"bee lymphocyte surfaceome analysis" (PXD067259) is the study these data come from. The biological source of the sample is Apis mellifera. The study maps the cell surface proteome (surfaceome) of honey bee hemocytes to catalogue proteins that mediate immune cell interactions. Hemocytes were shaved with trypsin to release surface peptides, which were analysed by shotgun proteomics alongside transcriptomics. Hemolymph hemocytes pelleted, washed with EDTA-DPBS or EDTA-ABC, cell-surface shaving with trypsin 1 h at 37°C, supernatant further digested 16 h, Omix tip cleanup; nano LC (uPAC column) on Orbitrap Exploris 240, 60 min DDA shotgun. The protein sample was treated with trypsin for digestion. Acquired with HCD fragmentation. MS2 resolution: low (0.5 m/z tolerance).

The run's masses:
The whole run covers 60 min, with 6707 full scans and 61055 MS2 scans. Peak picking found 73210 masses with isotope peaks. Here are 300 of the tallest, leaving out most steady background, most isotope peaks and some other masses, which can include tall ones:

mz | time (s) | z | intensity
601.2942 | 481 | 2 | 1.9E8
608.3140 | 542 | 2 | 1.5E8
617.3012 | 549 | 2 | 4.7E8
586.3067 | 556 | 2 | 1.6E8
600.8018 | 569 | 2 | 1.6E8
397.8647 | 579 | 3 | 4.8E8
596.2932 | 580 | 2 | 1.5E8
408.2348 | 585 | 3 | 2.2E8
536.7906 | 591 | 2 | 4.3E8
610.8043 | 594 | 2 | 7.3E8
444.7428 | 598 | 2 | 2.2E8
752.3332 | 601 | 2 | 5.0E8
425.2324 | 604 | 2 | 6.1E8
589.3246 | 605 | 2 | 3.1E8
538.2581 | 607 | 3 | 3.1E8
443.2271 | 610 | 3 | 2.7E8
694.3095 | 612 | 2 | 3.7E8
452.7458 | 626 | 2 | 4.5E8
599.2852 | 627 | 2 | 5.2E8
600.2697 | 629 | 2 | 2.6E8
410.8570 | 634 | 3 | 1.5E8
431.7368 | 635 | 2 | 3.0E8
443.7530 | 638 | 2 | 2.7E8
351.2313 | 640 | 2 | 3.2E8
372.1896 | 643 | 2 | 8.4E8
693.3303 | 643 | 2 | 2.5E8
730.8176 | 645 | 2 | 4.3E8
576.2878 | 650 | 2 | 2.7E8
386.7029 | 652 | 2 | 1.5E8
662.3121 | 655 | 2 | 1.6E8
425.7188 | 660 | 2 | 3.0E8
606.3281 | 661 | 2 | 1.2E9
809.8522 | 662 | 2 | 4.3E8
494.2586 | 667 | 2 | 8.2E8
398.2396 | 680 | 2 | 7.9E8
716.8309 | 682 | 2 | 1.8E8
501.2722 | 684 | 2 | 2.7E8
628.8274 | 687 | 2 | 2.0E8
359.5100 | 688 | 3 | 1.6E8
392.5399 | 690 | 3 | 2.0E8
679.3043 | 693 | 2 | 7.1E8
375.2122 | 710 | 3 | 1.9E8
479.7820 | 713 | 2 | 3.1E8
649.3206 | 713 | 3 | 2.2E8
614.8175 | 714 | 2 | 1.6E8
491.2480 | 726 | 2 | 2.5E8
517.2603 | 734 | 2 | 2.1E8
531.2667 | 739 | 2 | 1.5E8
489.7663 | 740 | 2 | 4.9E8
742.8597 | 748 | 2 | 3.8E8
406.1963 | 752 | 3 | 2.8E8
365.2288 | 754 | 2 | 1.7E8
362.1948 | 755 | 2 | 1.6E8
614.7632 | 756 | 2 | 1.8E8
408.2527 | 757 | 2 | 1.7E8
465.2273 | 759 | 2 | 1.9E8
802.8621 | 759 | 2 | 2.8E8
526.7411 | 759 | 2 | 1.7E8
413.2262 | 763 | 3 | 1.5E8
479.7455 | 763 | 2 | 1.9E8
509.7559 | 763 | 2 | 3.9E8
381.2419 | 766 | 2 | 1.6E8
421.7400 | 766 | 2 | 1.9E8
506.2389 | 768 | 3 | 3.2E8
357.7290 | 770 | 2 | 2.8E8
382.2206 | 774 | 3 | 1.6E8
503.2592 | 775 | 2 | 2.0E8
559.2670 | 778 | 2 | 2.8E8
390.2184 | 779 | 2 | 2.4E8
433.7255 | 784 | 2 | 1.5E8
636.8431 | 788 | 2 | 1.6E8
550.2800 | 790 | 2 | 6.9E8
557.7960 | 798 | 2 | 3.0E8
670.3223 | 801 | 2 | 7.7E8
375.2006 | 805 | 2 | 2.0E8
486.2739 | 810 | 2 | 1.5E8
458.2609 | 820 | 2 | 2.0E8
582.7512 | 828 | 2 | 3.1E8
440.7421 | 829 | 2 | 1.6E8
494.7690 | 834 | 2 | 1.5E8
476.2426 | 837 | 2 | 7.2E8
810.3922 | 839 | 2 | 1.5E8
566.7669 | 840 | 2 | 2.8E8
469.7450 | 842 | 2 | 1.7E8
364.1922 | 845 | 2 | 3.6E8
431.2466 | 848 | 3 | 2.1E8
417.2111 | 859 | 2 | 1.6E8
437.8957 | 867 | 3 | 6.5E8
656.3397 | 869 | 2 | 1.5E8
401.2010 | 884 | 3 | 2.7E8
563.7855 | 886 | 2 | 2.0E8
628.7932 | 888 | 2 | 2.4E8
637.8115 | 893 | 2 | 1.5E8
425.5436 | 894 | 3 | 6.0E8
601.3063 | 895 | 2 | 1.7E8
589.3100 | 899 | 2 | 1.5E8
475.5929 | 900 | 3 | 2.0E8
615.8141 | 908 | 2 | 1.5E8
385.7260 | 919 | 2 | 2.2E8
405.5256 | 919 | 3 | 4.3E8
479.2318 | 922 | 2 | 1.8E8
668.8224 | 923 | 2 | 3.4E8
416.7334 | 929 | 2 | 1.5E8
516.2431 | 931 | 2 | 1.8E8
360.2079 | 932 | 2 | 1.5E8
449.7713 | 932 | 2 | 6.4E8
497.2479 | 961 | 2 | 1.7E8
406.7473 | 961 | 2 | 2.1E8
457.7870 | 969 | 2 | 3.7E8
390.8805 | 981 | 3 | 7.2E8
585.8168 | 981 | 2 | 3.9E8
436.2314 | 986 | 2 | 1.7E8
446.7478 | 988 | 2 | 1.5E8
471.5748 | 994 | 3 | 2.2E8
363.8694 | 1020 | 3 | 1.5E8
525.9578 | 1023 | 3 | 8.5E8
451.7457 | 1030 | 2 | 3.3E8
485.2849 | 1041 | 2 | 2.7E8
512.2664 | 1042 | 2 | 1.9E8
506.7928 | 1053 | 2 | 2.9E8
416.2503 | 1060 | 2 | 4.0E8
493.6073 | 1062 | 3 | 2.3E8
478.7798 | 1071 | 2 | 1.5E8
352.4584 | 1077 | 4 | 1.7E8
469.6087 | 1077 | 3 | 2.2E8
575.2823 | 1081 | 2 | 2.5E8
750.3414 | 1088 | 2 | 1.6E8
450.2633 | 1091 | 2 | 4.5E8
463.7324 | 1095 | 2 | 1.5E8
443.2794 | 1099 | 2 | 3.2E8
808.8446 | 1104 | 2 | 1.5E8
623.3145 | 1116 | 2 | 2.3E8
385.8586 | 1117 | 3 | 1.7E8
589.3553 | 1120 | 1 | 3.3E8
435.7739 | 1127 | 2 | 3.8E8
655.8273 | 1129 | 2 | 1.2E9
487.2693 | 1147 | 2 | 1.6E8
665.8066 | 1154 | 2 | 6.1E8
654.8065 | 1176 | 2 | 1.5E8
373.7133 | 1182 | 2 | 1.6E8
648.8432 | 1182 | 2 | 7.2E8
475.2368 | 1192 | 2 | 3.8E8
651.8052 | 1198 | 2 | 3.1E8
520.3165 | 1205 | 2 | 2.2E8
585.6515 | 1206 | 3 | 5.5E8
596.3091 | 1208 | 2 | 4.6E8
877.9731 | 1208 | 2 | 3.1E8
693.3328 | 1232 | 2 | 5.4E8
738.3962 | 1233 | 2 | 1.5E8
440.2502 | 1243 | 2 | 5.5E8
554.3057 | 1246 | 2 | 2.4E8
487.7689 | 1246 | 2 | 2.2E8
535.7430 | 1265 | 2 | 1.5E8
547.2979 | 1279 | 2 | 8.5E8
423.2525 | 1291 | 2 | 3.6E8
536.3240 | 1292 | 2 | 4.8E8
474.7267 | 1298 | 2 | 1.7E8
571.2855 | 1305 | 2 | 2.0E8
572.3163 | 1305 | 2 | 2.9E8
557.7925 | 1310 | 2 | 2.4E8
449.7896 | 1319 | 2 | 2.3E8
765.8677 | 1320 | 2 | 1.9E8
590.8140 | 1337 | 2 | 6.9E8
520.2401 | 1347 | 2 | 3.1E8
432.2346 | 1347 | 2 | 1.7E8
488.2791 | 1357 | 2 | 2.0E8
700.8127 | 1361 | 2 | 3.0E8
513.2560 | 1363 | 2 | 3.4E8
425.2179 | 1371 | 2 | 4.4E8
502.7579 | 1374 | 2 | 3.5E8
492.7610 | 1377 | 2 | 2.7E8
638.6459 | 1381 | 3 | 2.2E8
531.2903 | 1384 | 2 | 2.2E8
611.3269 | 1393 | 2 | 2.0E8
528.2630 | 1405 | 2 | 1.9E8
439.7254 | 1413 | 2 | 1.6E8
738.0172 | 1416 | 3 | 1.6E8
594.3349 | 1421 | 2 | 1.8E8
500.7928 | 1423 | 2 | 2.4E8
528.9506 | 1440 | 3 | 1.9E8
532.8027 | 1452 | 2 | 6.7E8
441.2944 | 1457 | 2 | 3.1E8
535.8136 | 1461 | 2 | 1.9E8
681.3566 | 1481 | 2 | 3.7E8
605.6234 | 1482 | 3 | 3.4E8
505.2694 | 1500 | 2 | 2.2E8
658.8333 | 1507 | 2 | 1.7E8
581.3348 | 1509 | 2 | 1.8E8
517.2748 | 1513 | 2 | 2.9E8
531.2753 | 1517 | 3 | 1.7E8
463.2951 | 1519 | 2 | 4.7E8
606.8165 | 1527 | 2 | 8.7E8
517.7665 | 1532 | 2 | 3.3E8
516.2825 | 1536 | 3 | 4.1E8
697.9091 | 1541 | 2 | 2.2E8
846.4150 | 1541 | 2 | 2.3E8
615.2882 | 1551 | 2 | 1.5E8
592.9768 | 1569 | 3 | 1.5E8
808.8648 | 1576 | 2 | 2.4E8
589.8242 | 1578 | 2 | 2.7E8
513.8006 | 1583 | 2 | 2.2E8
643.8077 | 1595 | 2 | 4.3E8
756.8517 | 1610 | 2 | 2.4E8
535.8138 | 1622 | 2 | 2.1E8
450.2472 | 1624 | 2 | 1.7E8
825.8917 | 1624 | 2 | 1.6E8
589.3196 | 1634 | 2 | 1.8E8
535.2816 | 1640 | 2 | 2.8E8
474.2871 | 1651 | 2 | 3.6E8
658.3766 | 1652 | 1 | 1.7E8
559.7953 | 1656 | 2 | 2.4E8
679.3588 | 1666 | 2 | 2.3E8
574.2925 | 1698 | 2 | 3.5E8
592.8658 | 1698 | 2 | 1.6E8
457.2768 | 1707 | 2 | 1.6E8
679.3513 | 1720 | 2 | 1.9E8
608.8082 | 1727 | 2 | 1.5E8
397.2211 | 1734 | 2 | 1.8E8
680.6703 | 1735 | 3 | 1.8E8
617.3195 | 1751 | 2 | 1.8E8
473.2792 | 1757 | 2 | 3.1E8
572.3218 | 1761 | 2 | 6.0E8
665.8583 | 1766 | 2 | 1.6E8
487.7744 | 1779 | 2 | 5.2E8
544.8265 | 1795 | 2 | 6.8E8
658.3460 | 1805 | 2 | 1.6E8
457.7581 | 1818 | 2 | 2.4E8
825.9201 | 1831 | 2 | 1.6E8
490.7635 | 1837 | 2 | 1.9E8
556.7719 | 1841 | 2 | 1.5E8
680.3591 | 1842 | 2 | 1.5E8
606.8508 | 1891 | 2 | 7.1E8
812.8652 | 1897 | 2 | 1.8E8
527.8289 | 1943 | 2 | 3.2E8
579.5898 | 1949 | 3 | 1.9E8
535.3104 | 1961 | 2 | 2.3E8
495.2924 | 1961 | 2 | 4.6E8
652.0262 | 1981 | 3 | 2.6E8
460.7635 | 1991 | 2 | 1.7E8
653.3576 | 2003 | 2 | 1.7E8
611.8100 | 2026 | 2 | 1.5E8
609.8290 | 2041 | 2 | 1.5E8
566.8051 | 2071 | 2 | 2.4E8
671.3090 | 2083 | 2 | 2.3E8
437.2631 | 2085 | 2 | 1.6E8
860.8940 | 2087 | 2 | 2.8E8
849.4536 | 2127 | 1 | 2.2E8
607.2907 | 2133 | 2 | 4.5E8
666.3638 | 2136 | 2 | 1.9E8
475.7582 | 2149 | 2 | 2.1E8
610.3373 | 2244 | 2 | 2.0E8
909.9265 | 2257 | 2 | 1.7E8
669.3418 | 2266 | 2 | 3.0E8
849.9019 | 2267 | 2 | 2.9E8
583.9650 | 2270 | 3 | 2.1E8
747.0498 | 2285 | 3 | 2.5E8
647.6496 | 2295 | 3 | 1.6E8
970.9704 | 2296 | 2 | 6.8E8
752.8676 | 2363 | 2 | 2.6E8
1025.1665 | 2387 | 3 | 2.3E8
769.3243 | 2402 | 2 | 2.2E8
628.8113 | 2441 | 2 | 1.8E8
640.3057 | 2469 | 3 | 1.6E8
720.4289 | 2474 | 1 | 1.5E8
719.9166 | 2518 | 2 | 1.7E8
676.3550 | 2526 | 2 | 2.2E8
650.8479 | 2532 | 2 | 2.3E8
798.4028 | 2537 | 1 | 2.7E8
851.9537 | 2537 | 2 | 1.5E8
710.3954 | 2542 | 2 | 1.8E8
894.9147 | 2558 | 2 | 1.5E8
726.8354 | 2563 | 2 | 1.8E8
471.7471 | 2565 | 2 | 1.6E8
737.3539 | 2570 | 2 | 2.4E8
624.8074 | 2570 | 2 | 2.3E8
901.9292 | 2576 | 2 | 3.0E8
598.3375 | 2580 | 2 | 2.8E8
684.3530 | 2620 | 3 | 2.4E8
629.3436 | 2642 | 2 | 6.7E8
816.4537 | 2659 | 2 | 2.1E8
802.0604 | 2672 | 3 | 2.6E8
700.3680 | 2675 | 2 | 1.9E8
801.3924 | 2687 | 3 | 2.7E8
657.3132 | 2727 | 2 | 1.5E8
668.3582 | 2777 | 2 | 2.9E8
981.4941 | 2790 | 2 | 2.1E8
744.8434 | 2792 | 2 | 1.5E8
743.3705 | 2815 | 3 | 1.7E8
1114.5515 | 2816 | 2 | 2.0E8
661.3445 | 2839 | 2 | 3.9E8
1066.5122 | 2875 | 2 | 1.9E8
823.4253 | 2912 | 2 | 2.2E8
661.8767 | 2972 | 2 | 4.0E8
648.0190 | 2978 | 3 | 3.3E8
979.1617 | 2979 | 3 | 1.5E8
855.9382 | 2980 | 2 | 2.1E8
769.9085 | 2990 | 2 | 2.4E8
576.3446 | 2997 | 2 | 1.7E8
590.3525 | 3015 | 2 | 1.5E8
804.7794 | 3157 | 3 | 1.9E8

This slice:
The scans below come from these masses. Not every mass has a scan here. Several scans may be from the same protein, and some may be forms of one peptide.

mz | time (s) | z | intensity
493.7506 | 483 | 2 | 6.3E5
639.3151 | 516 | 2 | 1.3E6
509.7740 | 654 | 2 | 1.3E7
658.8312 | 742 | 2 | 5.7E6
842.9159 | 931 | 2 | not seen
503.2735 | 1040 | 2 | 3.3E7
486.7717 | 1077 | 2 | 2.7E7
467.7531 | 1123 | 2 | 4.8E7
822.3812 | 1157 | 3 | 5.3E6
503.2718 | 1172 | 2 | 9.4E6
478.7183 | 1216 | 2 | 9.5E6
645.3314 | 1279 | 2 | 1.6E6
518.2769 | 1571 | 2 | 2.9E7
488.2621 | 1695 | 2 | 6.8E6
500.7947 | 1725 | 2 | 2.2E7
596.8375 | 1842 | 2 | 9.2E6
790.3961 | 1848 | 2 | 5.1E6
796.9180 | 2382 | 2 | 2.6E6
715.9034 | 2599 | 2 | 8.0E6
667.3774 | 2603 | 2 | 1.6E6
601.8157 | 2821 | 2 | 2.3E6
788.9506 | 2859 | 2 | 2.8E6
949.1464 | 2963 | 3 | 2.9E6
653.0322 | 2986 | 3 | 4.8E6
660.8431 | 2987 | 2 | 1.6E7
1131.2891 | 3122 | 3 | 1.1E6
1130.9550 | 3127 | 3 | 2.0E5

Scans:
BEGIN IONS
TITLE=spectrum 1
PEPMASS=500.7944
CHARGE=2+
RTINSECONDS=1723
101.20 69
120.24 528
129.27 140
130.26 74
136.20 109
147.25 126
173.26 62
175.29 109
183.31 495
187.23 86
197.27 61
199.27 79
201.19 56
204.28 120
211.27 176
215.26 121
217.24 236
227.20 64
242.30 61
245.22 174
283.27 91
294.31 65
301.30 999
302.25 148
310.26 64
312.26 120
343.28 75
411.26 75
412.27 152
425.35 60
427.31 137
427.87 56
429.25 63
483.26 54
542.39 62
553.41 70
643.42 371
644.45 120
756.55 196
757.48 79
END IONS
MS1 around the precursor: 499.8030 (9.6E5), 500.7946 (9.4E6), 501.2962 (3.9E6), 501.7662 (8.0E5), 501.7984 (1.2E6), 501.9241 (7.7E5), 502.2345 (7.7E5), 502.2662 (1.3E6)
Potential peptides:
* FPITLQPGK - confident
Matched peaks:
* 129.27 = y1-H2O
* 147.25 = y1
* 187.23 = y2-NH3
* 204.28 = y2
* 215.26 = y4²⁺
* 217.24 = a2
* 227.20 = b2-H2O
* 245.22 = b2
* 283.27 = y3-H2O
* 301.30 = y3
* 412.27 = y4-NH3
* 427.31 = y8²⁺
* 429.25 = y4
* 542.39 = y5
* 643.42 = y6
* 644.45 = y6 M+1
* 756.55 = y7
* 757.48 = y7 M+1

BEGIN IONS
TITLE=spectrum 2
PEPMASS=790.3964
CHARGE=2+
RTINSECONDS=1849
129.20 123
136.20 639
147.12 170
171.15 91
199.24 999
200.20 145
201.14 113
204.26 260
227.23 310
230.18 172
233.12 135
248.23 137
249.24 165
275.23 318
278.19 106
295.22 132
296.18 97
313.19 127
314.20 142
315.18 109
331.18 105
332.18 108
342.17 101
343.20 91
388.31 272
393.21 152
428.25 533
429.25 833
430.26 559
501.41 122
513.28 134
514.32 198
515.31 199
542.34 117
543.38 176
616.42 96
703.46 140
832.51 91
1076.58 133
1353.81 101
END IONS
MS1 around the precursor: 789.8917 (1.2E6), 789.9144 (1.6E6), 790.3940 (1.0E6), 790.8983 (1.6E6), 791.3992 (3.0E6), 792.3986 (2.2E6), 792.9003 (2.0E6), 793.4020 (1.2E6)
Potential peptides:
* LIYNDEESDILAGK - confident
Matched peaks:
* 129.20 = y1-H2O
* 136.20 = immonium Y
* 147.12 = y1
* 199.24 = a2
* 204.26 = y2
* 227.23 = b2
* 275.23 = y3
* 388.31 = y4
* 501.41 = y5
* 616.42 = y6
* 703.46 = y7
* 832.51 = y8
* 1076.58 = y10
* 1353.81 = y12

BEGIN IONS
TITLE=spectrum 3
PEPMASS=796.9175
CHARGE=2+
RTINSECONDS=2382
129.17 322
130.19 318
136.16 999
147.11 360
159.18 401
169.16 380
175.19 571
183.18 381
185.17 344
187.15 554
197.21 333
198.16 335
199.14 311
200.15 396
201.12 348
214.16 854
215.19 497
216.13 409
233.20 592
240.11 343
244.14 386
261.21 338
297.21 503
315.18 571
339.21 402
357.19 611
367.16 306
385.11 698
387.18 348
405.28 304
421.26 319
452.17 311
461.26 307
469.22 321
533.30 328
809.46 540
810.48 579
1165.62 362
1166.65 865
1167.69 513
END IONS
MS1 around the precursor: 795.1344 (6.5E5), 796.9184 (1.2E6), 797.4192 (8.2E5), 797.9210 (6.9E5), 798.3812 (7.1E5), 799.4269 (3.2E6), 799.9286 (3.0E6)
Potential peptides:
* VNTIDQILYQTER - confident
Matched peaks:
* 136.16 = immonium Y
* 175.19 = y1
* 214.16 = b2
* 297.21 = b3-H2O
* 315.18 = b3
* 405.28 = y3
* 533.30 = y4
* 809.46 = y6
* 1165.62 = y9

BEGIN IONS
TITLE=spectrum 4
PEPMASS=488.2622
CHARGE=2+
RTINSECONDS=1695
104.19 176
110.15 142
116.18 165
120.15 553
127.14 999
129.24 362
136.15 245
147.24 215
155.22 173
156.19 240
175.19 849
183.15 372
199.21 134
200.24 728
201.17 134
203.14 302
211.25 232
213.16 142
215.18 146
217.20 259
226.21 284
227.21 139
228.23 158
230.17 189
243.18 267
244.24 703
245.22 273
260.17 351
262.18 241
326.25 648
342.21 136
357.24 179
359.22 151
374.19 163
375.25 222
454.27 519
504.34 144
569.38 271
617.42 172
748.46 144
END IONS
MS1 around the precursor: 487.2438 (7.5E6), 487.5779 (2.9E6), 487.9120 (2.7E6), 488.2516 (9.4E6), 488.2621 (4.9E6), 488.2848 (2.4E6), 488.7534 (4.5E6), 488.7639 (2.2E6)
Potential peptides:
* NLMIELDK - confident
Matched peaks:
* 104.19 = immonium M
* 129.24 = y1-H2O
* 147.24 = y1
* 200.24 = a2
* 211.25 = b2-NH3
* 228.23 = b2
* 262.18 = y2
* 342.21 = b3-NH3
* 357.24 = y3-H2O
* 359.22 = b3
* 375.25 = y3
* 454.27 = b4-H2O
* 504.34 = y4
* 617.42 = y5
* 748.46 = y6

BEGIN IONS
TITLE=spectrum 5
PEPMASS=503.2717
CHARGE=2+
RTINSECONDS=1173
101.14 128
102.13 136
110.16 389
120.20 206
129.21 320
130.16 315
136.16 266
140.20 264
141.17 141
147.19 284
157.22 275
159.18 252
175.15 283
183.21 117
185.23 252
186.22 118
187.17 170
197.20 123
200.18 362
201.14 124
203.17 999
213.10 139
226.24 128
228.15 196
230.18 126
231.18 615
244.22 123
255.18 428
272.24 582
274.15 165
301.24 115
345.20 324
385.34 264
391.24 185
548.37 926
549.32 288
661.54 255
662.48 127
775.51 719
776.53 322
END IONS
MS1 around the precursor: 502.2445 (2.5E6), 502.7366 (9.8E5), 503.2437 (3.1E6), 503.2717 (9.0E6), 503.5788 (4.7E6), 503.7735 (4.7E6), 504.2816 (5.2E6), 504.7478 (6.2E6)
Potential peptides:
* TENIYIPR - confident
Matched peaks:
* 136.16 = immonium Y
* 157.22 = y1-H2O
* 175.15 = y1
* 203.17 = a2
* 213.10 = b2-H2O
* 231.18 = b2
* 255.18 = y2-NH3
* 272.24 = y2
* 345.20 = b3
* 385.34 = y3
* 548.37 = y4
* 549.32 = y4 M+1
* 661.54 = y5
* 662.48 = y5 M+1
* 775.51 = y6
* 776.53 = y6 M+1

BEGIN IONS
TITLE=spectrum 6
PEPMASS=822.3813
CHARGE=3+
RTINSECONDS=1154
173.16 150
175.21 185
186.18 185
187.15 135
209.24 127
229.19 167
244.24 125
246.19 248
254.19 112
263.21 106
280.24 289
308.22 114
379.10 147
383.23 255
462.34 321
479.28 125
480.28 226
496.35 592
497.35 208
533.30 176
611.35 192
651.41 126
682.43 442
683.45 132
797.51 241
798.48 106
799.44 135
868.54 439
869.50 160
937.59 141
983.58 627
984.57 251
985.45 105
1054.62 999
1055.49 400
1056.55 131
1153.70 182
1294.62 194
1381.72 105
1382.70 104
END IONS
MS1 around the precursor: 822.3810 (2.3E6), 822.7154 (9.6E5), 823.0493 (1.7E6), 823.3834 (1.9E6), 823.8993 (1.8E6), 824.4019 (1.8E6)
Potential peptides:
* QPVATATGNDEGGNVADADADLHAR - confident
Matched peaks:
* 175.21 = y1
* 209.24 = b2-NH3
* 229.19 = y2-NH3
* 246.19 = y2
* 308.22 = b3-NH3
* 383.23 = y3
* 479.28 = b5-H2O or y4-NH3
* 480.28 = b5-NH3
* 496.35 = y4
* 611.35 = y5
* 651.41 = b7-H2O
* 682.43 = y6
* 683.45 = y6 M+1
* 797.51 = y7
* 798.48 = y7 M+1
* 799.44 = b17²⁺
* 868.54 = y8
* 869.50 = y8 M+1
* 937.59 = b10-H2O
* 983.58 = y9
* 984.57 = y9 M+1
* 1054.62 = y10
* 1055.49 = y10 M+1
* 1153.70 = y11
* 1294.62 = b14-H2O
* 1381.72 = y14
* 1382.70 = y14 M+1

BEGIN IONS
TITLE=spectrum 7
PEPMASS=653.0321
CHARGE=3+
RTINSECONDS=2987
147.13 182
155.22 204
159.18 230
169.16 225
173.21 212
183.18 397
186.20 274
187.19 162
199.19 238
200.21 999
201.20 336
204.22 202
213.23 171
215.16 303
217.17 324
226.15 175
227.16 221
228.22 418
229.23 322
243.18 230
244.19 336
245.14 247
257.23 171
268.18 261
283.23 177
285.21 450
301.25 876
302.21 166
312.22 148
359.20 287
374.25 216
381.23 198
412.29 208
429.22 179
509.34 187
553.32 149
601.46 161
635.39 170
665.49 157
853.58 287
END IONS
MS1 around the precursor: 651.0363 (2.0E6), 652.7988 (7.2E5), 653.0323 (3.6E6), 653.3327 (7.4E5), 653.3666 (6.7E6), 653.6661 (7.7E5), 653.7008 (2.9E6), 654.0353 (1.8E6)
Against scan 1, the neutral mass is about 956.50 Da heavier. Recurring here: that scan's y1, y2, y3, y4 and y4²⁺.
Potential peptides:
* NLMIELDKFPITLQPGK - confident
Matched peaks:
* 147.13 = y1
* 186.20 = y2-H2O
* 200.21 = a2
* 204.22 = y2
* 215.16 = y4²⁺
* 228.22 = b2
* 283.23 = y3-H2O
* 301.25 = y3
* 359.20 = b3
* 412.29 = y4-NH3
* 429.22 = y4
* 601.46 = b10²⁺ or b5
* 853.58 = y8

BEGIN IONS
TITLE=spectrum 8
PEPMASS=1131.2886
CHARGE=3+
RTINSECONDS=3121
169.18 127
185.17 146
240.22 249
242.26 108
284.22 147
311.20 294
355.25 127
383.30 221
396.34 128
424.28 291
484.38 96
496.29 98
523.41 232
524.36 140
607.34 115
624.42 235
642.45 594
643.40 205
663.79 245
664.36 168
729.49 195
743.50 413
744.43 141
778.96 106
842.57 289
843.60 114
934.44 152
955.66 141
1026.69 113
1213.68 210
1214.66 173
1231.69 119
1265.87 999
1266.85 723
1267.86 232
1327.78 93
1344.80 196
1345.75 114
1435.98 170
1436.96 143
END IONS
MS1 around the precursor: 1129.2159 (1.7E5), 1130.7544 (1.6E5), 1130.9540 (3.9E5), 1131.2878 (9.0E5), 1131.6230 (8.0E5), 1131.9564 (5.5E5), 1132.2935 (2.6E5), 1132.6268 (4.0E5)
Potential peptides:
* LADEGGYNNPLSLLVSGAIAGIPAAALVTPADVIK at M+1 - fairly confident
Matched peaks:
* 185.17 = b2
* 242.26 = y2-H2O
* 624.42 = y6-H2O
* 642.45 = y6
* 643.40 = y6 M+1
* 729.49 = b14²⁺
* 743.50 = y7
* 744.43 = y7 M+1
* 778.96 = b15²⁺
* 842.57 = y8
* 843.60 = y8 M+1
* 934.44 = b9
* 955.66 = y9
* 1026.69 = y10
* 1213.68 = b12-H2O
* 1214.66 = b12-H2O M+1
* 1231.69 = b12
* 1265.87 = y13
* 1266.85 = y13 M+1
* 1344.80 = b13
* 1345.75 = b13 M+1
* 1435.98 = y15
* 1436.96 = y15 M+1

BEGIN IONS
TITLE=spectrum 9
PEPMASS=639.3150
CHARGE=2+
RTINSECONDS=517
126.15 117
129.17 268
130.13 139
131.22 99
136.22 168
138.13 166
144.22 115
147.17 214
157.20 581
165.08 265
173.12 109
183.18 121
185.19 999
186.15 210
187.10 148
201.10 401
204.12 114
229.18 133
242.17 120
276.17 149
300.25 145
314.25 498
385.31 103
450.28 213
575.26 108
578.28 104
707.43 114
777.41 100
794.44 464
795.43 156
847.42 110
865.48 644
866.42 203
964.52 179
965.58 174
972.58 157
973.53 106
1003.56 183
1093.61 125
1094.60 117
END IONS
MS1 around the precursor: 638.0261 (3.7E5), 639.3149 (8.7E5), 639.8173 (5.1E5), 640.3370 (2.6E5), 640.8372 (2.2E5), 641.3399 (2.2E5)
Potential peptides:
* LAEVASEQSSEK - confident
Matched peaks:
* 129.17 = y1-H2O
* 147.17 = y1
* 157.20 = a2
* 185.19 = b2
* 276.17 = y2
* 314.25 = b3
* 385.31 = a4
* 450.28 = y4
* 578.28 = y5
* 707.43 = y6
* 777.41 = y7-NH3
* 794.44 = y7
* 795.43 = y7 M+1
* 847.42 = y8-H2O
* 865.48 = y8
* 866.42 = y8 M+1
* 964.52 = y9
* 1093.61 = y10

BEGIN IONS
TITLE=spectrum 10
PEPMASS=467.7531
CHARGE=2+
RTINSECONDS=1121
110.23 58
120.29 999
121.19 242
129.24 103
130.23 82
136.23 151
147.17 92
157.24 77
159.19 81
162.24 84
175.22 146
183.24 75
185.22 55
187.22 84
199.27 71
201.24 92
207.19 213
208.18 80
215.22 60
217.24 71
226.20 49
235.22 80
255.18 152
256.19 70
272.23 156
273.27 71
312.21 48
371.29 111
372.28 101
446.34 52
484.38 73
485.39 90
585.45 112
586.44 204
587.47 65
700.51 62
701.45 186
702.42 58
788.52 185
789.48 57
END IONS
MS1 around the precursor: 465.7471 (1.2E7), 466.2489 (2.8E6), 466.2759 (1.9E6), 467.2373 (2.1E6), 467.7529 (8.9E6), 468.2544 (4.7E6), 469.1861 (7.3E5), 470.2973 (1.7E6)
Potential peptides:
* FSDTIVPR - confident
Matched peaks:
* 157.24 = y1-H2O
* 175.22 = y1
* 207.19 = a2
* 217.24 = b2-H2O
* 235.22 = b2
* 255.18 = y2-NH3
* 272.23 = y2
* 371.29 = y3
* 484.38 = y4
* 585.45 = y5
* 700.51 = y6

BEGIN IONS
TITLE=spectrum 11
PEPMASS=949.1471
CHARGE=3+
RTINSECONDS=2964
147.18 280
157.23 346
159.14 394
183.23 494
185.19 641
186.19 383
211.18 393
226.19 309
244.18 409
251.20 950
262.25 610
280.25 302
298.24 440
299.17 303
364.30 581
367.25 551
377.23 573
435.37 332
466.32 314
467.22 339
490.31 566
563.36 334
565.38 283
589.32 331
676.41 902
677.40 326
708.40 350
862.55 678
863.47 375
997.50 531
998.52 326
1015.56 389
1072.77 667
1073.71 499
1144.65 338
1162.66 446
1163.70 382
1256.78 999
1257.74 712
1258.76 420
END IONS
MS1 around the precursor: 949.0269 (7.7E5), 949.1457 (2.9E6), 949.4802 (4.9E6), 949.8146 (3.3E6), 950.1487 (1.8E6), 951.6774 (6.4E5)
Potential peptides:
* LHLAGTDYGSFLANEPSPLSVSVIDDK - confident
Matched peaks:
* 147.18 = y1
* 251.20 = b2
* 262.25 = y2
* 364.30 = b3
* 377.23 = y3
* 435.37 = b4
* 490.31 = y4
* 565.38 = a6
* 589.32 = y5
* 676.41 = y6
* 677.40 = y6 M+1
* 708.40 = b7
* 862.55 = y8
* 863.47 = y8 M+1
* 1015.56 = b10
* 1072.77 = y10
* 1073.71 = y10 M+1
* 1144.65 = b11-H2O
* 1162.66 = b11
* 1163.70 = b11 M+1
* 1256.78 = y12
* 1257.74 = y12 M+1

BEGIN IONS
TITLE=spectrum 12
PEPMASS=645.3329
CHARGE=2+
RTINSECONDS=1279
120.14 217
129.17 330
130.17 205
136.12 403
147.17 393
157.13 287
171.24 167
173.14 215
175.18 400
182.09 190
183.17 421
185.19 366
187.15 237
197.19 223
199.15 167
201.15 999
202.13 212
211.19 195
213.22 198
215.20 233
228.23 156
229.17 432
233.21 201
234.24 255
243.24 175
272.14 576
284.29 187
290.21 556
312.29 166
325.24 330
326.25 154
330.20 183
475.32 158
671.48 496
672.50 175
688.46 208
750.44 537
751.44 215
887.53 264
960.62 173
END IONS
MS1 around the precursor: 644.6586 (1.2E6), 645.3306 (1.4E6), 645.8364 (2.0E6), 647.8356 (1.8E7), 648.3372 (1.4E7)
Potential peptides:
* SSDITDPVQLSK - confident
Matched peaks:
* 129.17 = y1-H2O
* 147.17 = y1 or a2
* 157.13 = b2-H2O
* 175.18 = b2
* 234.24 = y2
* 272.14 = b3-H2O
* 290.21 = b3
* 330.20 = y3-NH3
* 475.32 = y4
* 671.48 = y6
* 672.50 = y6 M+1
* 887.53 = y8

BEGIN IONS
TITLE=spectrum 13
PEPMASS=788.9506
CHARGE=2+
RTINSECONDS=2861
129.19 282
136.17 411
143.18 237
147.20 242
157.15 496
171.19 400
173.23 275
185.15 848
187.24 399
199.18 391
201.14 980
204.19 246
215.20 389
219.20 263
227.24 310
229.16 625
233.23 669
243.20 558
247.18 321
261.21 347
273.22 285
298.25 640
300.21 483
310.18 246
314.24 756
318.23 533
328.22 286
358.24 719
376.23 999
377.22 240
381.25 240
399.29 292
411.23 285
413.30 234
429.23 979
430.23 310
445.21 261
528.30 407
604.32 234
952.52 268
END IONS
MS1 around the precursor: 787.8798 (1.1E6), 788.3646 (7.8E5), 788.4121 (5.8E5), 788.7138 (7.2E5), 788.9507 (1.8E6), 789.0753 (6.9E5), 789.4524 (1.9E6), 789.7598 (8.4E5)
Potential peptides:
* AIIITINSFGTELGK - confident
Matched peaks:
* 129.19 = y1-H2O
* 147.20 = y1
* 157.15 = a2
* 185.15 = b2
* 204.19 = y2
* 298.25 = b3
* 376.23 = y7²⁺
* 411.23 = b4
* 604.32 = y6
* 952.52 = y9

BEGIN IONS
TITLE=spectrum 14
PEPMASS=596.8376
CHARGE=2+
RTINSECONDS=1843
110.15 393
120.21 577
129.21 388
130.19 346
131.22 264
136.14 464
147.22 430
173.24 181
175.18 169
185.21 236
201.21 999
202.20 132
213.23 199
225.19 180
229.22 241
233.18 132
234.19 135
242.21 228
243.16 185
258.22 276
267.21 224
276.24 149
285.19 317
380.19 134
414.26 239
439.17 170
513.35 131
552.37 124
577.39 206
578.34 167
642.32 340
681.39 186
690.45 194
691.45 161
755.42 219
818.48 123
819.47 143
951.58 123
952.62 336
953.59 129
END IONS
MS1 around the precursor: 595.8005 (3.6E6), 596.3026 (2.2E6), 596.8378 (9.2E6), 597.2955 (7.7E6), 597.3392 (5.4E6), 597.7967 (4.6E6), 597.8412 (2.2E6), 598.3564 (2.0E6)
Potential peptides:
* LQNFLLTTSR - fairly confident
Matched peaks:
* 120.21 = immonium F
* 175.18 = y1
* 225.19 = b2-NH3
* 242.21 = b2
* 577.39 = y5
* 690.45 = y6
* 819.47 = y7-H2O
* 951.58 = y8

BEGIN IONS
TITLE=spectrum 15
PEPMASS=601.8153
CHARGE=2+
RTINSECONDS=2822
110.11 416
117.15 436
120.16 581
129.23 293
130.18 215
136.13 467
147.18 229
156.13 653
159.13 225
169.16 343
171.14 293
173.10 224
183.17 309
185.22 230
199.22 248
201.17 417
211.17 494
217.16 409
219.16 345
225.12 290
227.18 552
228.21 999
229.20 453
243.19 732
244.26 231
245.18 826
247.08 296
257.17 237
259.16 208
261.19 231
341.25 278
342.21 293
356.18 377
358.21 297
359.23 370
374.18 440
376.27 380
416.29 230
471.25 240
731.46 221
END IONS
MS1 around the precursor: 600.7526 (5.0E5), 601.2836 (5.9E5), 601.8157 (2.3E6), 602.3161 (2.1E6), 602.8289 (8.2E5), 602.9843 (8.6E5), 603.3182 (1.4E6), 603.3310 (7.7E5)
Potential peptides:
* VQMILFDLSH - confident
Matched peaks:
* 110.11 = immonium H
* 120.16 = immonium F
* 156.13 = y1
* 211.17 = b2-NH3
* 225.12 = y2-H2O
* 228.21 = b2
* 243.19 = y2
* 341.25 = b3-H2O
* 342.21 = b3-NH3
* 356.18 = y3
* 359.23 = b3
* 471.25 = y4
* 731.46 = y6

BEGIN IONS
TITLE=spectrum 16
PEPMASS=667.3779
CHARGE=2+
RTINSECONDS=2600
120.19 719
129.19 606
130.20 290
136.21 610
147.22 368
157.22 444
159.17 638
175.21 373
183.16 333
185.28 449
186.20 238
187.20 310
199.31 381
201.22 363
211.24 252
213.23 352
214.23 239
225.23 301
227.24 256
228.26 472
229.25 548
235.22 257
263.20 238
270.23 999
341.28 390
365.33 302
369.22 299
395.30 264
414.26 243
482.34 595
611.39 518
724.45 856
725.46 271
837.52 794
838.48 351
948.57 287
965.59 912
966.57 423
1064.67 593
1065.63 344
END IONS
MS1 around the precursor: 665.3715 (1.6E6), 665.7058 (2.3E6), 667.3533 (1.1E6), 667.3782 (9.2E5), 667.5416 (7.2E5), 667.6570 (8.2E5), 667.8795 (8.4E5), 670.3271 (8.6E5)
Potential peptides:
* GVIVQILESGYR - confident
Matched peaks:
* 129.19 = a2
* 136.21 = immonium Y
* 157.22 = b2
* 175.21 = y1
* 270.23 = b3
* 369.22 = b4
* 395.30 = y3
* 482.34 = y4
* 611.39 = y5
* 724.45 = y6
* 725.46 = y6 M+1
* 837.52 = y7
* 838.48 = y7 M+1
* 948.57 = y8-NH3
* 965.59 = y8
* 966.57 = y8 M+1
* 1064.67 = y9
* 1065.63 = y9 M+1

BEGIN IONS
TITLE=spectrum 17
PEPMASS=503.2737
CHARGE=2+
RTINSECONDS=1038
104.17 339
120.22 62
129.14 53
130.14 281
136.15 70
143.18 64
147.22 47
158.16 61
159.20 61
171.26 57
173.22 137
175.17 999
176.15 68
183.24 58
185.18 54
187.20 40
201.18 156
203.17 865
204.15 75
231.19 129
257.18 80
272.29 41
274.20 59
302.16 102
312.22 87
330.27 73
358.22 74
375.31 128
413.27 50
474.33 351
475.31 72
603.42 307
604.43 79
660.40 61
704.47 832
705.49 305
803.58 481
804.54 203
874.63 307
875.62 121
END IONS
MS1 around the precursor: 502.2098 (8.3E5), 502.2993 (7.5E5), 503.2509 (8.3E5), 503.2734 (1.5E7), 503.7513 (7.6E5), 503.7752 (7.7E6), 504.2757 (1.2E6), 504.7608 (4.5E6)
Potential peptides:
* MAVTEVTVR - confident
Matched peaks:
* 158.16 = y1-NH3
* 175.17 = y1 or a2
* 185.18 = b2-H2O
* 203.17 = b2
* 257.18 = y2-NH3
* 302.16 = b3
* 358.22 = y3-NH3
* 375.31 = y3
* 474.33 = y4
* 475.31 = y4 M+1
* 603.42 = y5
* 604.43 = y5 M+1
* 704.47 = y6
* 705.49 = y6 M+1
* 803.58 = y7
* 804.54 = y7 M+1
* 874.63 = y8
* 875.62 = y8 M+1

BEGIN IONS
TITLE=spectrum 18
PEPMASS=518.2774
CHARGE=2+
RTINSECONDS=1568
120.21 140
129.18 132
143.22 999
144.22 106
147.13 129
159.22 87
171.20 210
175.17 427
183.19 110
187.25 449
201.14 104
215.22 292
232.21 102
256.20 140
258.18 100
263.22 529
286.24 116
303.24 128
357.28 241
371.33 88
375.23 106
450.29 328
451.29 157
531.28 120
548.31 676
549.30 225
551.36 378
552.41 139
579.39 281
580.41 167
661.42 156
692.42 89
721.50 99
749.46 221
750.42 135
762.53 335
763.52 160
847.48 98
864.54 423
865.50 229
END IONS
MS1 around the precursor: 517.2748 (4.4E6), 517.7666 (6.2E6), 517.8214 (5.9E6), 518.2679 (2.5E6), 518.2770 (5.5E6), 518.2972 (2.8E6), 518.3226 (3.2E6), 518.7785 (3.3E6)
Potential peptides:
* SSVTIPFER - confident
Matched peaks:
* 120.21 = immonium F
* 147.13 = a2
* 175.17 = y1
* 256.20 = b3-H2O
* 286.24 = y2-H2O
* 357.28 = b4-H2O
* 375.23 = b4
* 451.29 = y3
* 531.28 = y4-NH3
* 548.31 = y4
* 549.30 = y4 M+1
* 661.42 = y5
* 762.53 = y6
* 763.52 = y6 M+1

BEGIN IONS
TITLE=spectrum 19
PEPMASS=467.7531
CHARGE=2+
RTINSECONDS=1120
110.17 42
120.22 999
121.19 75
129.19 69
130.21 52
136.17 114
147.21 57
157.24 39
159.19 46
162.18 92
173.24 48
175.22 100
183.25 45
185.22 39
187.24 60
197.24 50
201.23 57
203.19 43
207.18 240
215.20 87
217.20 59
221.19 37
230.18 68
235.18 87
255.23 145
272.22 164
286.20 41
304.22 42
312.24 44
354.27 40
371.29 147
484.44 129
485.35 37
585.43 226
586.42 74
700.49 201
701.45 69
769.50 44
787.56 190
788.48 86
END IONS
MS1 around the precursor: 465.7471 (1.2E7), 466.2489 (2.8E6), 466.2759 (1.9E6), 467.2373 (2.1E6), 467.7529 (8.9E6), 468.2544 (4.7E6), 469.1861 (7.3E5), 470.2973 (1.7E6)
The same precursor as scan 10 and at about the same time. Shared peaks include that scan's b2, y1, y2, y3, y4, y5 and y6.
Potential peptides:
* FSDTIVPR - confident
Matched peaks:
* 157.24 = y1-H2O
* 175.22 = y1
* 207.18 = a2
* 217.20 = b2-H2O
* 235.18 = b2
* 255.23 = y2-NH3
* 272.22 = y2
* 354.27 = y3-NH3
* 371.29 = y3
* 484.44 = y4
* 485.35 = y4 M+1
* 585.43 = y5
* 586.42 = y5 M+1
* 700.49 = y6
* 701.45 = y6 M+1
* 769.50 = y7-H2O
* 787.56 = y7
* 788.48 = y7 M+1

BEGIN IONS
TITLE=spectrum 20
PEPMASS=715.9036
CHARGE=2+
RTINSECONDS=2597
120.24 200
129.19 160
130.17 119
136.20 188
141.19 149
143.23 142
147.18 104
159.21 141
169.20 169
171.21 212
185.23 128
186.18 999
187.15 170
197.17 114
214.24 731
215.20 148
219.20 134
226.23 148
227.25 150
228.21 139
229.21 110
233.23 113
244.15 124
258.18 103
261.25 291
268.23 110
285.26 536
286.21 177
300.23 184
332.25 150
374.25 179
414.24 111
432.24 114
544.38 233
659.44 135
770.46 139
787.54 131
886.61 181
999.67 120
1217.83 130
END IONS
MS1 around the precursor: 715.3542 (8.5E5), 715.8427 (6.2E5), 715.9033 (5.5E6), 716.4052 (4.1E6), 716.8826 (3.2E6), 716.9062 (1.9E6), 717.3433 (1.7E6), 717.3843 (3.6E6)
Potential peptides:
* NVAFLVQDGLLNK - confident
Matched peaks:
* 120.24 = immonium F
* 129.19 = y1-H2O
* 147.18 = y1
* 186.18 = a2
* 197.17 = b2-NH3
* 214.24 = b2
* 244.15 = y2-NH3
* 261.25 = y2
* 268.23 = b3-NH3
* 285.26 = b3
* 374.25 = y3
* 414.24 = b4-H2O
* 432.24 = b4
* 544.38 = y5
* 659.44 = y6
* 770.46 = y7-NH3
* 787.54 = y7
* 886.61 = y8
* 999.67 = y9
* 1217.83 = y11

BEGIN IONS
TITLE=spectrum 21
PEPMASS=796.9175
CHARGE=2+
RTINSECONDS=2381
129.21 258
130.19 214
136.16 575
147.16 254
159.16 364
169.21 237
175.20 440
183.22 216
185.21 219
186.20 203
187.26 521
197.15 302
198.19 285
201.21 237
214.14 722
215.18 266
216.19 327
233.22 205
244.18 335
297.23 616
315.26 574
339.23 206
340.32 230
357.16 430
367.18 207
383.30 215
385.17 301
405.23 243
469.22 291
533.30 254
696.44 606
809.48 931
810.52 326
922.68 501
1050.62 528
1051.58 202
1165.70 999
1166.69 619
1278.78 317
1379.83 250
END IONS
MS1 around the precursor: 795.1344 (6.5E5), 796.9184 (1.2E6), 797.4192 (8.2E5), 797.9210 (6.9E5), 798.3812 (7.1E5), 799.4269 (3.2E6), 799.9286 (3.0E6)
The same precursor as scan 3 and at about the same time. Shared peaks include scan 3's b2, b3, y1, y3, y4, y6 and y9.
Potential peptides:
* VNTIDQILYQTER - confident
Matched peaks:
* 136.16 = immonium Y
* 175.20 = y1
* 197.15 = b2-NH3
* 214.14 = b2
* 297.23 = b3-H2O
* 315.26 = b3
* 405.23 = y3
* 533.30 = y4
* 696.44 = y5
* 809.48 = y6
* 810.52 = y6 M+1
* 922.68 = y7
* 1050.62 = y8
* 1051.58 = y8 M+1
* 1165.70 = y9
* 1166.69 = y9 M+1
* 1278.78 = y10
* 1379.83 = y11

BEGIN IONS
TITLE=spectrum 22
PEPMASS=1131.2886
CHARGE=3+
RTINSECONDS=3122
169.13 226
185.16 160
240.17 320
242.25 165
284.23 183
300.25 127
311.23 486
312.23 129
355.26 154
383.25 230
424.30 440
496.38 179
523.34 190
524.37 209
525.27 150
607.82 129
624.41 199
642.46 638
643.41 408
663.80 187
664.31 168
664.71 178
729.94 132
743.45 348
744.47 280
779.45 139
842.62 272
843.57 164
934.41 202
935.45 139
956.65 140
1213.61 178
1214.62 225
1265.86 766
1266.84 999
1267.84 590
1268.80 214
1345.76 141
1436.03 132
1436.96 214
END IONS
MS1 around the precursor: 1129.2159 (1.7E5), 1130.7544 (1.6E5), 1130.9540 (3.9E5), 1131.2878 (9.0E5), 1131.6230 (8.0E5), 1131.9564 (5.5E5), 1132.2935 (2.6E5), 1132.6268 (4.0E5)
Potential peptides:
* LADEGGYNNPLSLLVSGAIAGIPAAALVTPADVIK at M+1 - tentative
* LADEGGYNN[+0.9840]PLSLLVSGAIAGIPAAALVTPADVIK - doubtful
* LADEGGYN[+0.9840]NPLSLLVSGAIAGIPAAALVTPADVIK - doubtful
The extra dalton could be deamidation or an isotope peak.
Matched peaks, taking the likeliest candidate:
* 185.16 = b2
* 242.25 = y2-H2O
* 300.25 = b3
* 624.41 = y6-H2O
* 642.46 = y6
* 743.45 = y7
* 842.62 = y8
* 843.57 = y8 M+1
* 934.41 = b9
* 935.45 = b9 M+1
* 1213.61 = b12-H2O
* 1214.62 = b12-NH3
* 1265.86 = y13
* 1436.03 = y15

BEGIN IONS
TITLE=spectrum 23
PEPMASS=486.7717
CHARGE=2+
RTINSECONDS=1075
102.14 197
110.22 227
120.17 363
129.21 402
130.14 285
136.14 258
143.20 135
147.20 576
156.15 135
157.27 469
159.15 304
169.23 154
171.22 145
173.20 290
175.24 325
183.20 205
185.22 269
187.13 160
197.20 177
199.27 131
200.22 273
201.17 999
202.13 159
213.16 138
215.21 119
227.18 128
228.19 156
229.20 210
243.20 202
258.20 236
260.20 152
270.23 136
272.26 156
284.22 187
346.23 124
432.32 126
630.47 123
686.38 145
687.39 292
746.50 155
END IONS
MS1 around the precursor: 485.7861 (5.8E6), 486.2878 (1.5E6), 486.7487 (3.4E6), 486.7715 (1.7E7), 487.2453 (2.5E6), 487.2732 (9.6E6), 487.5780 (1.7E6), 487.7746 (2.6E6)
Potential peptides: not identified

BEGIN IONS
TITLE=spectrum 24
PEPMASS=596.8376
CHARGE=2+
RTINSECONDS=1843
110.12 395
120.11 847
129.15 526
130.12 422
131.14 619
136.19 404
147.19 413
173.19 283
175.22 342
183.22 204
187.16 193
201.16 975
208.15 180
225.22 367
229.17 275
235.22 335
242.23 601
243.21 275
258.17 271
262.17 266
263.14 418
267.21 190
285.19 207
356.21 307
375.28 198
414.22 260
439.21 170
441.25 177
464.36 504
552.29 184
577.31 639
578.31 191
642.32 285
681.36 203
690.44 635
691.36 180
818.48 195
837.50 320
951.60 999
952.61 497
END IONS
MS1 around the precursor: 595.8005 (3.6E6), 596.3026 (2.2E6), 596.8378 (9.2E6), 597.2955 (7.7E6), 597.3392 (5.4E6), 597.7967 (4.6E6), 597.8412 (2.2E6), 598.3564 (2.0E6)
The same precursor as scan 14 and at about the same time. Shared peaks include that scan's b2, y1, y5, y6 and y8.
Potential peptides:
* LQNFLLTTSR - confident
Matched peaks:
* 120.11 = immonium F
* 175.22 = y1
* 225.22 = b2-NH3
* 242.23 = b2
* 262.17 = y2
* 356.21 = b3
* 464.36 = y4
* 577.31 = y5
* 578.31 = y5 M+1
* 690.44 = y6
* 691.36 = y6 M+1
* 837.50 = y7
* 951.60 = y8
* 952.61 = y8 M+1

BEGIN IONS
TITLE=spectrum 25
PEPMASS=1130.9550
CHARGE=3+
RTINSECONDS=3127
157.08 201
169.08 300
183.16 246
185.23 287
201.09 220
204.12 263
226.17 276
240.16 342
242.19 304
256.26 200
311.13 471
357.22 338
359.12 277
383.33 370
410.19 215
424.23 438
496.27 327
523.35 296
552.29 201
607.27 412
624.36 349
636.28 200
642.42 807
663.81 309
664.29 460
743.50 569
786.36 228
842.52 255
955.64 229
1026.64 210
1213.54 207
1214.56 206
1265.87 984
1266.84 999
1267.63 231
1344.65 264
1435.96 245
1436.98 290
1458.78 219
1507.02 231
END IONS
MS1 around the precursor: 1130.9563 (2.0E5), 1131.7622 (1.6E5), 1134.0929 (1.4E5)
Potential peptides:
* LADEGGYNNPLSLLVSGAIAGIPAAALVTPADVIK - fairly confident
Matched peaks:
* 157.08 = a2
* 185.23 = b2
* 242.19 = y2-H2O
* 359.12 = y3
* 624.36 = y6-H2O
* 642.42 = y6
* 743.50 = y7
* 842.52 = y8
* 955.64 = y9
* 1026.64 = y10
* 1213.54 = b12-H2O
* 1265.87 = y13
* 1344.65 = b13
* 1435.96 = y15
* 1507.02 = y16

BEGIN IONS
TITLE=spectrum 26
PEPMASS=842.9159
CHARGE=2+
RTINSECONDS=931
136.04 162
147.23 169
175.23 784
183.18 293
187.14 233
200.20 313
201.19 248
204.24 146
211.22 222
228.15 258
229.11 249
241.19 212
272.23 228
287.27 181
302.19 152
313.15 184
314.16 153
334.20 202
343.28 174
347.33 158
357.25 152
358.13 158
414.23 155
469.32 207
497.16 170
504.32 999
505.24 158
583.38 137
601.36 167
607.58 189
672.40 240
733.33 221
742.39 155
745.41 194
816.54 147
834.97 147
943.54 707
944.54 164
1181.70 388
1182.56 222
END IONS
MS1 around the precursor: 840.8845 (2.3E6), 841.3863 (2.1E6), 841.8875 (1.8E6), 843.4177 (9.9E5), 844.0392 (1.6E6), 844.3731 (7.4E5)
Potential peptides:
* NLDENRPIGGDSLER - confident
Matched peaks:
* 175.23 = y1
* 200.20 = a2
* 211.22 = b2-NH3
* 228.15 = b2
* 287.27 = y2-NH3
* 343.28 = b3
* 504.32 = y4
* 505.24 = y4 M+1
* 601.36 = y5-H2O
* 607.58 = y11²⁺
* 733.33 = y7
* 742.39 = b6
* 943.54 = y9
* 944.54 = y9 M+1
* 1181.70 = b11
* 1182.56 = b11 M+1

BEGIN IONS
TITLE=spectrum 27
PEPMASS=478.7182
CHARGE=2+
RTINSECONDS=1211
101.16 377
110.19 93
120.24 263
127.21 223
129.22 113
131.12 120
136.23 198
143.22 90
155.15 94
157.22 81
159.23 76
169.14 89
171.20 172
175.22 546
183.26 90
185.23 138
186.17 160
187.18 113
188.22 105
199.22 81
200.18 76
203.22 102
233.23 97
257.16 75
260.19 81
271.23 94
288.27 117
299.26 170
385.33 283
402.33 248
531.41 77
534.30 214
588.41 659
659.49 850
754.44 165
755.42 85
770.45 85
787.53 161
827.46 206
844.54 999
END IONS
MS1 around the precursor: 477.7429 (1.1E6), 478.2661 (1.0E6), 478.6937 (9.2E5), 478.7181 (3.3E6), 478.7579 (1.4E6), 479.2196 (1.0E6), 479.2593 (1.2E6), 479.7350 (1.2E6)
Potential peptides:
* AMGYPFDR - fairly confident
Matched peaks:
* 120.24 = immonium F
* 136.23 = immonium Y
* 157.22 = y1-H2O
* 175.22 = y1 or a2
* 185.23 = b2-H2O
* 203.22 = b2
* 260.19 = b3
* 534.30 = y4
* 754.44 = y6
* 755.42 = y6 M+1

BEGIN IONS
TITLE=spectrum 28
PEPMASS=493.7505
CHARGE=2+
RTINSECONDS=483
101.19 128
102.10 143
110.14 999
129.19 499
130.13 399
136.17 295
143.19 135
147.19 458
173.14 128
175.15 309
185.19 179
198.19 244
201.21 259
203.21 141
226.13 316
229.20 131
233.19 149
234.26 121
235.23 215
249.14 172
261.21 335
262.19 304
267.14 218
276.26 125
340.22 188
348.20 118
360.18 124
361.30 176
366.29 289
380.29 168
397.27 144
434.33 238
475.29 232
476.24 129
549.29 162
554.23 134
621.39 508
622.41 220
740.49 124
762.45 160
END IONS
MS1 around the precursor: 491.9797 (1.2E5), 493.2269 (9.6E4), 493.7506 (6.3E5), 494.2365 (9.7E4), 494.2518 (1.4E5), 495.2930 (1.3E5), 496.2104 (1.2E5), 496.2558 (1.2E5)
Potential peptides:
* VEHPYVDK - confident
Matched peaks:
* 110.14 = immonium H
* 129.19 = y1-H2O
* 136.17 = immonium Y
* 147.19 = y1
* 201.21 = a2
* 229.20 = b2
* 348.20 = b3-H2O
* 361.30 = y3
* 366.29 = b3
* 621.39 = y5
* 622.41 = y5 M+1

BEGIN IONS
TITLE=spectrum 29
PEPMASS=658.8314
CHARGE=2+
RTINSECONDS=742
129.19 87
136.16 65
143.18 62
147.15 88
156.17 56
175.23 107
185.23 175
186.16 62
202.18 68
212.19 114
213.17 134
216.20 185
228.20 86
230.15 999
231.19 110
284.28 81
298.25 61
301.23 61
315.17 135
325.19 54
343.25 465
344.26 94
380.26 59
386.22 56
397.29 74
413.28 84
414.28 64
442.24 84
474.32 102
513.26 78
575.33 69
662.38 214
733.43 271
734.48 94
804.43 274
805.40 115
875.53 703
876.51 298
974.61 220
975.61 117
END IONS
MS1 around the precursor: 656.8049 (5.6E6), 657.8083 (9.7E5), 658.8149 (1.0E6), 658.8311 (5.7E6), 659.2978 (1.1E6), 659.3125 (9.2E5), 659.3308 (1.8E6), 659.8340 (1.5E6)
Potential peptides:
* DNLVAAASTGQGGR - confident
Matched peaks:
* 175.23 = y1
* 202.18 = a2
* 212.19 = b2-H2O
* 213.17 = b2-NH3
* 230.15 = b2
* 315.17 = a3
* 325.19 = b3-H2O
* 343.25 = b3
* 442.24 = b4
* 474.32 = y5
* 513.26 = b5
* 575.33 = y6
* 662.38 = y7
* 733.43 = y8
* 734.48 = y8 M+1
* 804.43 = y9
* 805.40 = y9 M+1
* 875.53 = y10
* 876.51 = y10 M+1
* 974.61 = y11
* 975.61 = y11 M+1

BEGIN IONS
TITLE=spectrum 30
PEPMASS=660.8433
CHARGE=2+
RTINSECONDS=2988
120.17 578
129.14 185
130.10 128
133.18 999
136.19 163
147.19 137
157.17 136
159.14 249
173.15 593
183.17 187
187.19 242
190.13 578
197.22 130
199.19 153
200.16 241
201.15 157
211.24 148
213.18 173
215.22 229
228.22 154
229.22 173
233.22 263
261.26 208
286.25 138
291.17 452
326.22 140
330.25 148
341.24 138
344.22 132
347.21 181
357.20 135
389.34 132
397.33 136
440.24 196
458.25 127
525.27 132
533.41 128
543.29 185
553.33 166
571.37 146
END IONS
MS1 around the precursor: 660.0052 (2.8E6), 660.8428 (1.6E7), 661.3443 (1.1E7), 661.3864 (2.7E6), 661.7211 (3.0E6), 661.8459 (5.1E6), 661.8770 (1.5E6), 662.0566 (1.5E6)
Potential peptides:
* AGVETLAQFLTGN - confident
Matched peaks:
* 120.17 = immonium F
* 129.14 = b2
* 133.18 = y1
* 173.15 = y2-NH3
* 190.13 = y2
* 200.16 = a3
* 228.22 = b3
* 291.17 = y3
* 357.20 = b4
* 440.24 = b5-H2O
* 458.25 = b5
* 553.33 = b6-H2O
* 571.37 = b6

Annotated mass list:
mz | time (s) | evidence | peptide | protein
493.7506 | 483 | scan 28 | VEHPYVDK | Cob(I)yrinic acid a,c-diamide adenosyltransferase, mitochondrial (A0A7M7TG02)
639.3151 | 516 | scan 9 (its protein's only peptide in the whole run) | LAEVASEQSSEK | Probable DNA-directed RNA polymerases I and III subunit RPAC2 (A0A7M7LKL2) (rests on one peptide)
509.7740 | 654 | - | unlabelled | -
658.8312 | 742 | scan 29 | DNLVAAASTGQGGR | Calcium-binding mitochondrial carrier protein Aralar1 isoform X1 (A0A7M7IRS6)
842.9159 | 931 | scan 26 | NLDENRPIGGDSLER | Phenoloxidase subunit A3 (A0A8U1BYZ9)
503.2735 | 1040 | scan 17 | MAVTEVTVR | Phenoloxidase subunit A3 (A0A8U1BYZ9)
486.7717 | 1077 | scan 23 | unlabelled | -
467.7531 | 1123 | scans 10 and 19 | FSDTIVPR | Phenoloxidase subunit A3 (A0A8U1BYZ9)
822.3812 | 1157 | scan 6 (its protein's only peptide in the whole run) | QPVATATGNDEGGNVADADADLHAR | Charged multivesicular body protein 2a (A0A7M7R9N2) (rests on one peptide)
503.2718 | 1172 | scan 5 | TENIYIPR | Cob(I)yrinic acid a,c-diamide adenosyltransferase, mitochondrial (A0A7M7TG02)
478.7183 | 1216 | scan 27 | AMGYPFDR | Phenoloxidase subunit A3 (A0A8U1BYZ9)
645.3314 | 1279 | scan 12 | SSDITDPVQLSK | LOW QUALITY PROTEIN: protein AATF (A0A7M7MWF6)
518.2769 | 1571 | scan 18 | SSVTIPFER | Phenoloxidase subunit A3 (A0A8U1BYZ9)
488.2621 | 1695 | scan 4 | NLMIELDK | Phenoloxidase subunit A3 (A0A8U1BYZ9)
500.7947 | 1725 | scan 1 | FPITLQPGK | Phenoloxidase subunit A3 (A0A8U1BYZ9)
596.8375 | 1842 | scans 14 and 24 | LQNFLLTTSR | Cob(I)yrinic acid a,c-diamide adenosyltransferase, mitochondrial (A0A7M7TG02)
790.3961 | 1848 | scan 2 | LIYNDEESDILAGK | Malectin (A0A7M7LN38)
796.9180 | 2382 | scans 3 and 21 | VNTIDQILYQTER | Malectin (A0A7M7LN38)
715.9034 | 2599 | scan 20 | NVAFLVQDGLLNK | Cob(I)yrinic acid a,c-diamide adenosyltransferase, mitochondrial (A0A7M7TG02)
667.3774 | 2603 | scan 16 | GVIVQILESGYR | Calcium-binding mitochondrial carrier protein Aralar1 isoform X1 (A0A7M7IRS6)
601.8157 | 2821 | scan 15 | VQMILFDLSH | Cob(I)yrinic acid a,c-diamide adenosyltransferase, mitochondrial (A0A7M7TG02)
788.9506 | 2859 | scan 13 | AIIITINSFGTELGK | V-type proton ATPase subunit (A0A7M7R3U8)
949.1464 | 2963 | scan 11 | LHLAGTDYGSFLANEPSPLSVSVIDDK | V-type proton ATPase subunit (A0A7M7R3U8)
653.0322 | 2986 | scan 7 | NLMIELDKFPITLQPGK | Phenoloxidase subunit A3 (A0A8U1BYZ9)
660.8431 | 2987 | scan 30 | AGVETLAQFLTGN | Phenoloxidase subunit A3 (A0A8U1BYZ9)
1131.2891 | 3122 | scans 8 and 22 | LADEGGYNNPLSLLVSGAIAGIPAAALVTPADVIK at M+1 | Calcium-binding mitochondrial carrier protein Aralar1 isoform X1 (A0A7M7IRS6)
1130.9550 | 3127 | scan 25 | LADEGGYNNPLSLLVSGAIAGIPAAALVTPADVIK | Calcium-binding mitochondrial carrier protein Aralar1 isoform X1 (A0A7M7IRS6)

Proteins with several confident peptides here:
- Scans 1, 4, 7, 10, 17, 18, 19, 26, 27 and 30: 9 peptides of Phenoloxidase subunit A3 (406155, A0A8U1BYZ9). These scans cover residues 523-539, 549-557, 561-575, 640-647 and 651-680 of its 693 residues.
- Scans 2, 3 and 21: 2 peptides of Malectin (LOC727596, A0A7M7LN38). These scans cover residues 72-84 and 160-173 of its 268 residues.
- Scans 5, 14, 15, 20, 24 and 28: 5 peptides of Cob(I)yrinic acid a,c-diamide adenosyltransferase, mitochondrial (552180, A0A7M7TG02). These scans cover residues 88-95, 99-108, 171-183, 192-201 and 210-217 of its 226 residues.
- Scans 8, 16, 25 and 29: 3 peptides of Calcium-binding mitochondrial carrier protein Aralar1 isoform X1 (LOC408967, A0A7M7IRS6). These scans cover residues 241-254, 373-384 and 563-597 of its 731 residues. Scan 22 may belong here too.
- Scans 11 and 13: 2 peptides of V-type proton ATPase subunit (409946, A0A7M7R3U8). These scans cover residues 44-70 and 217-231 of its 348 residues.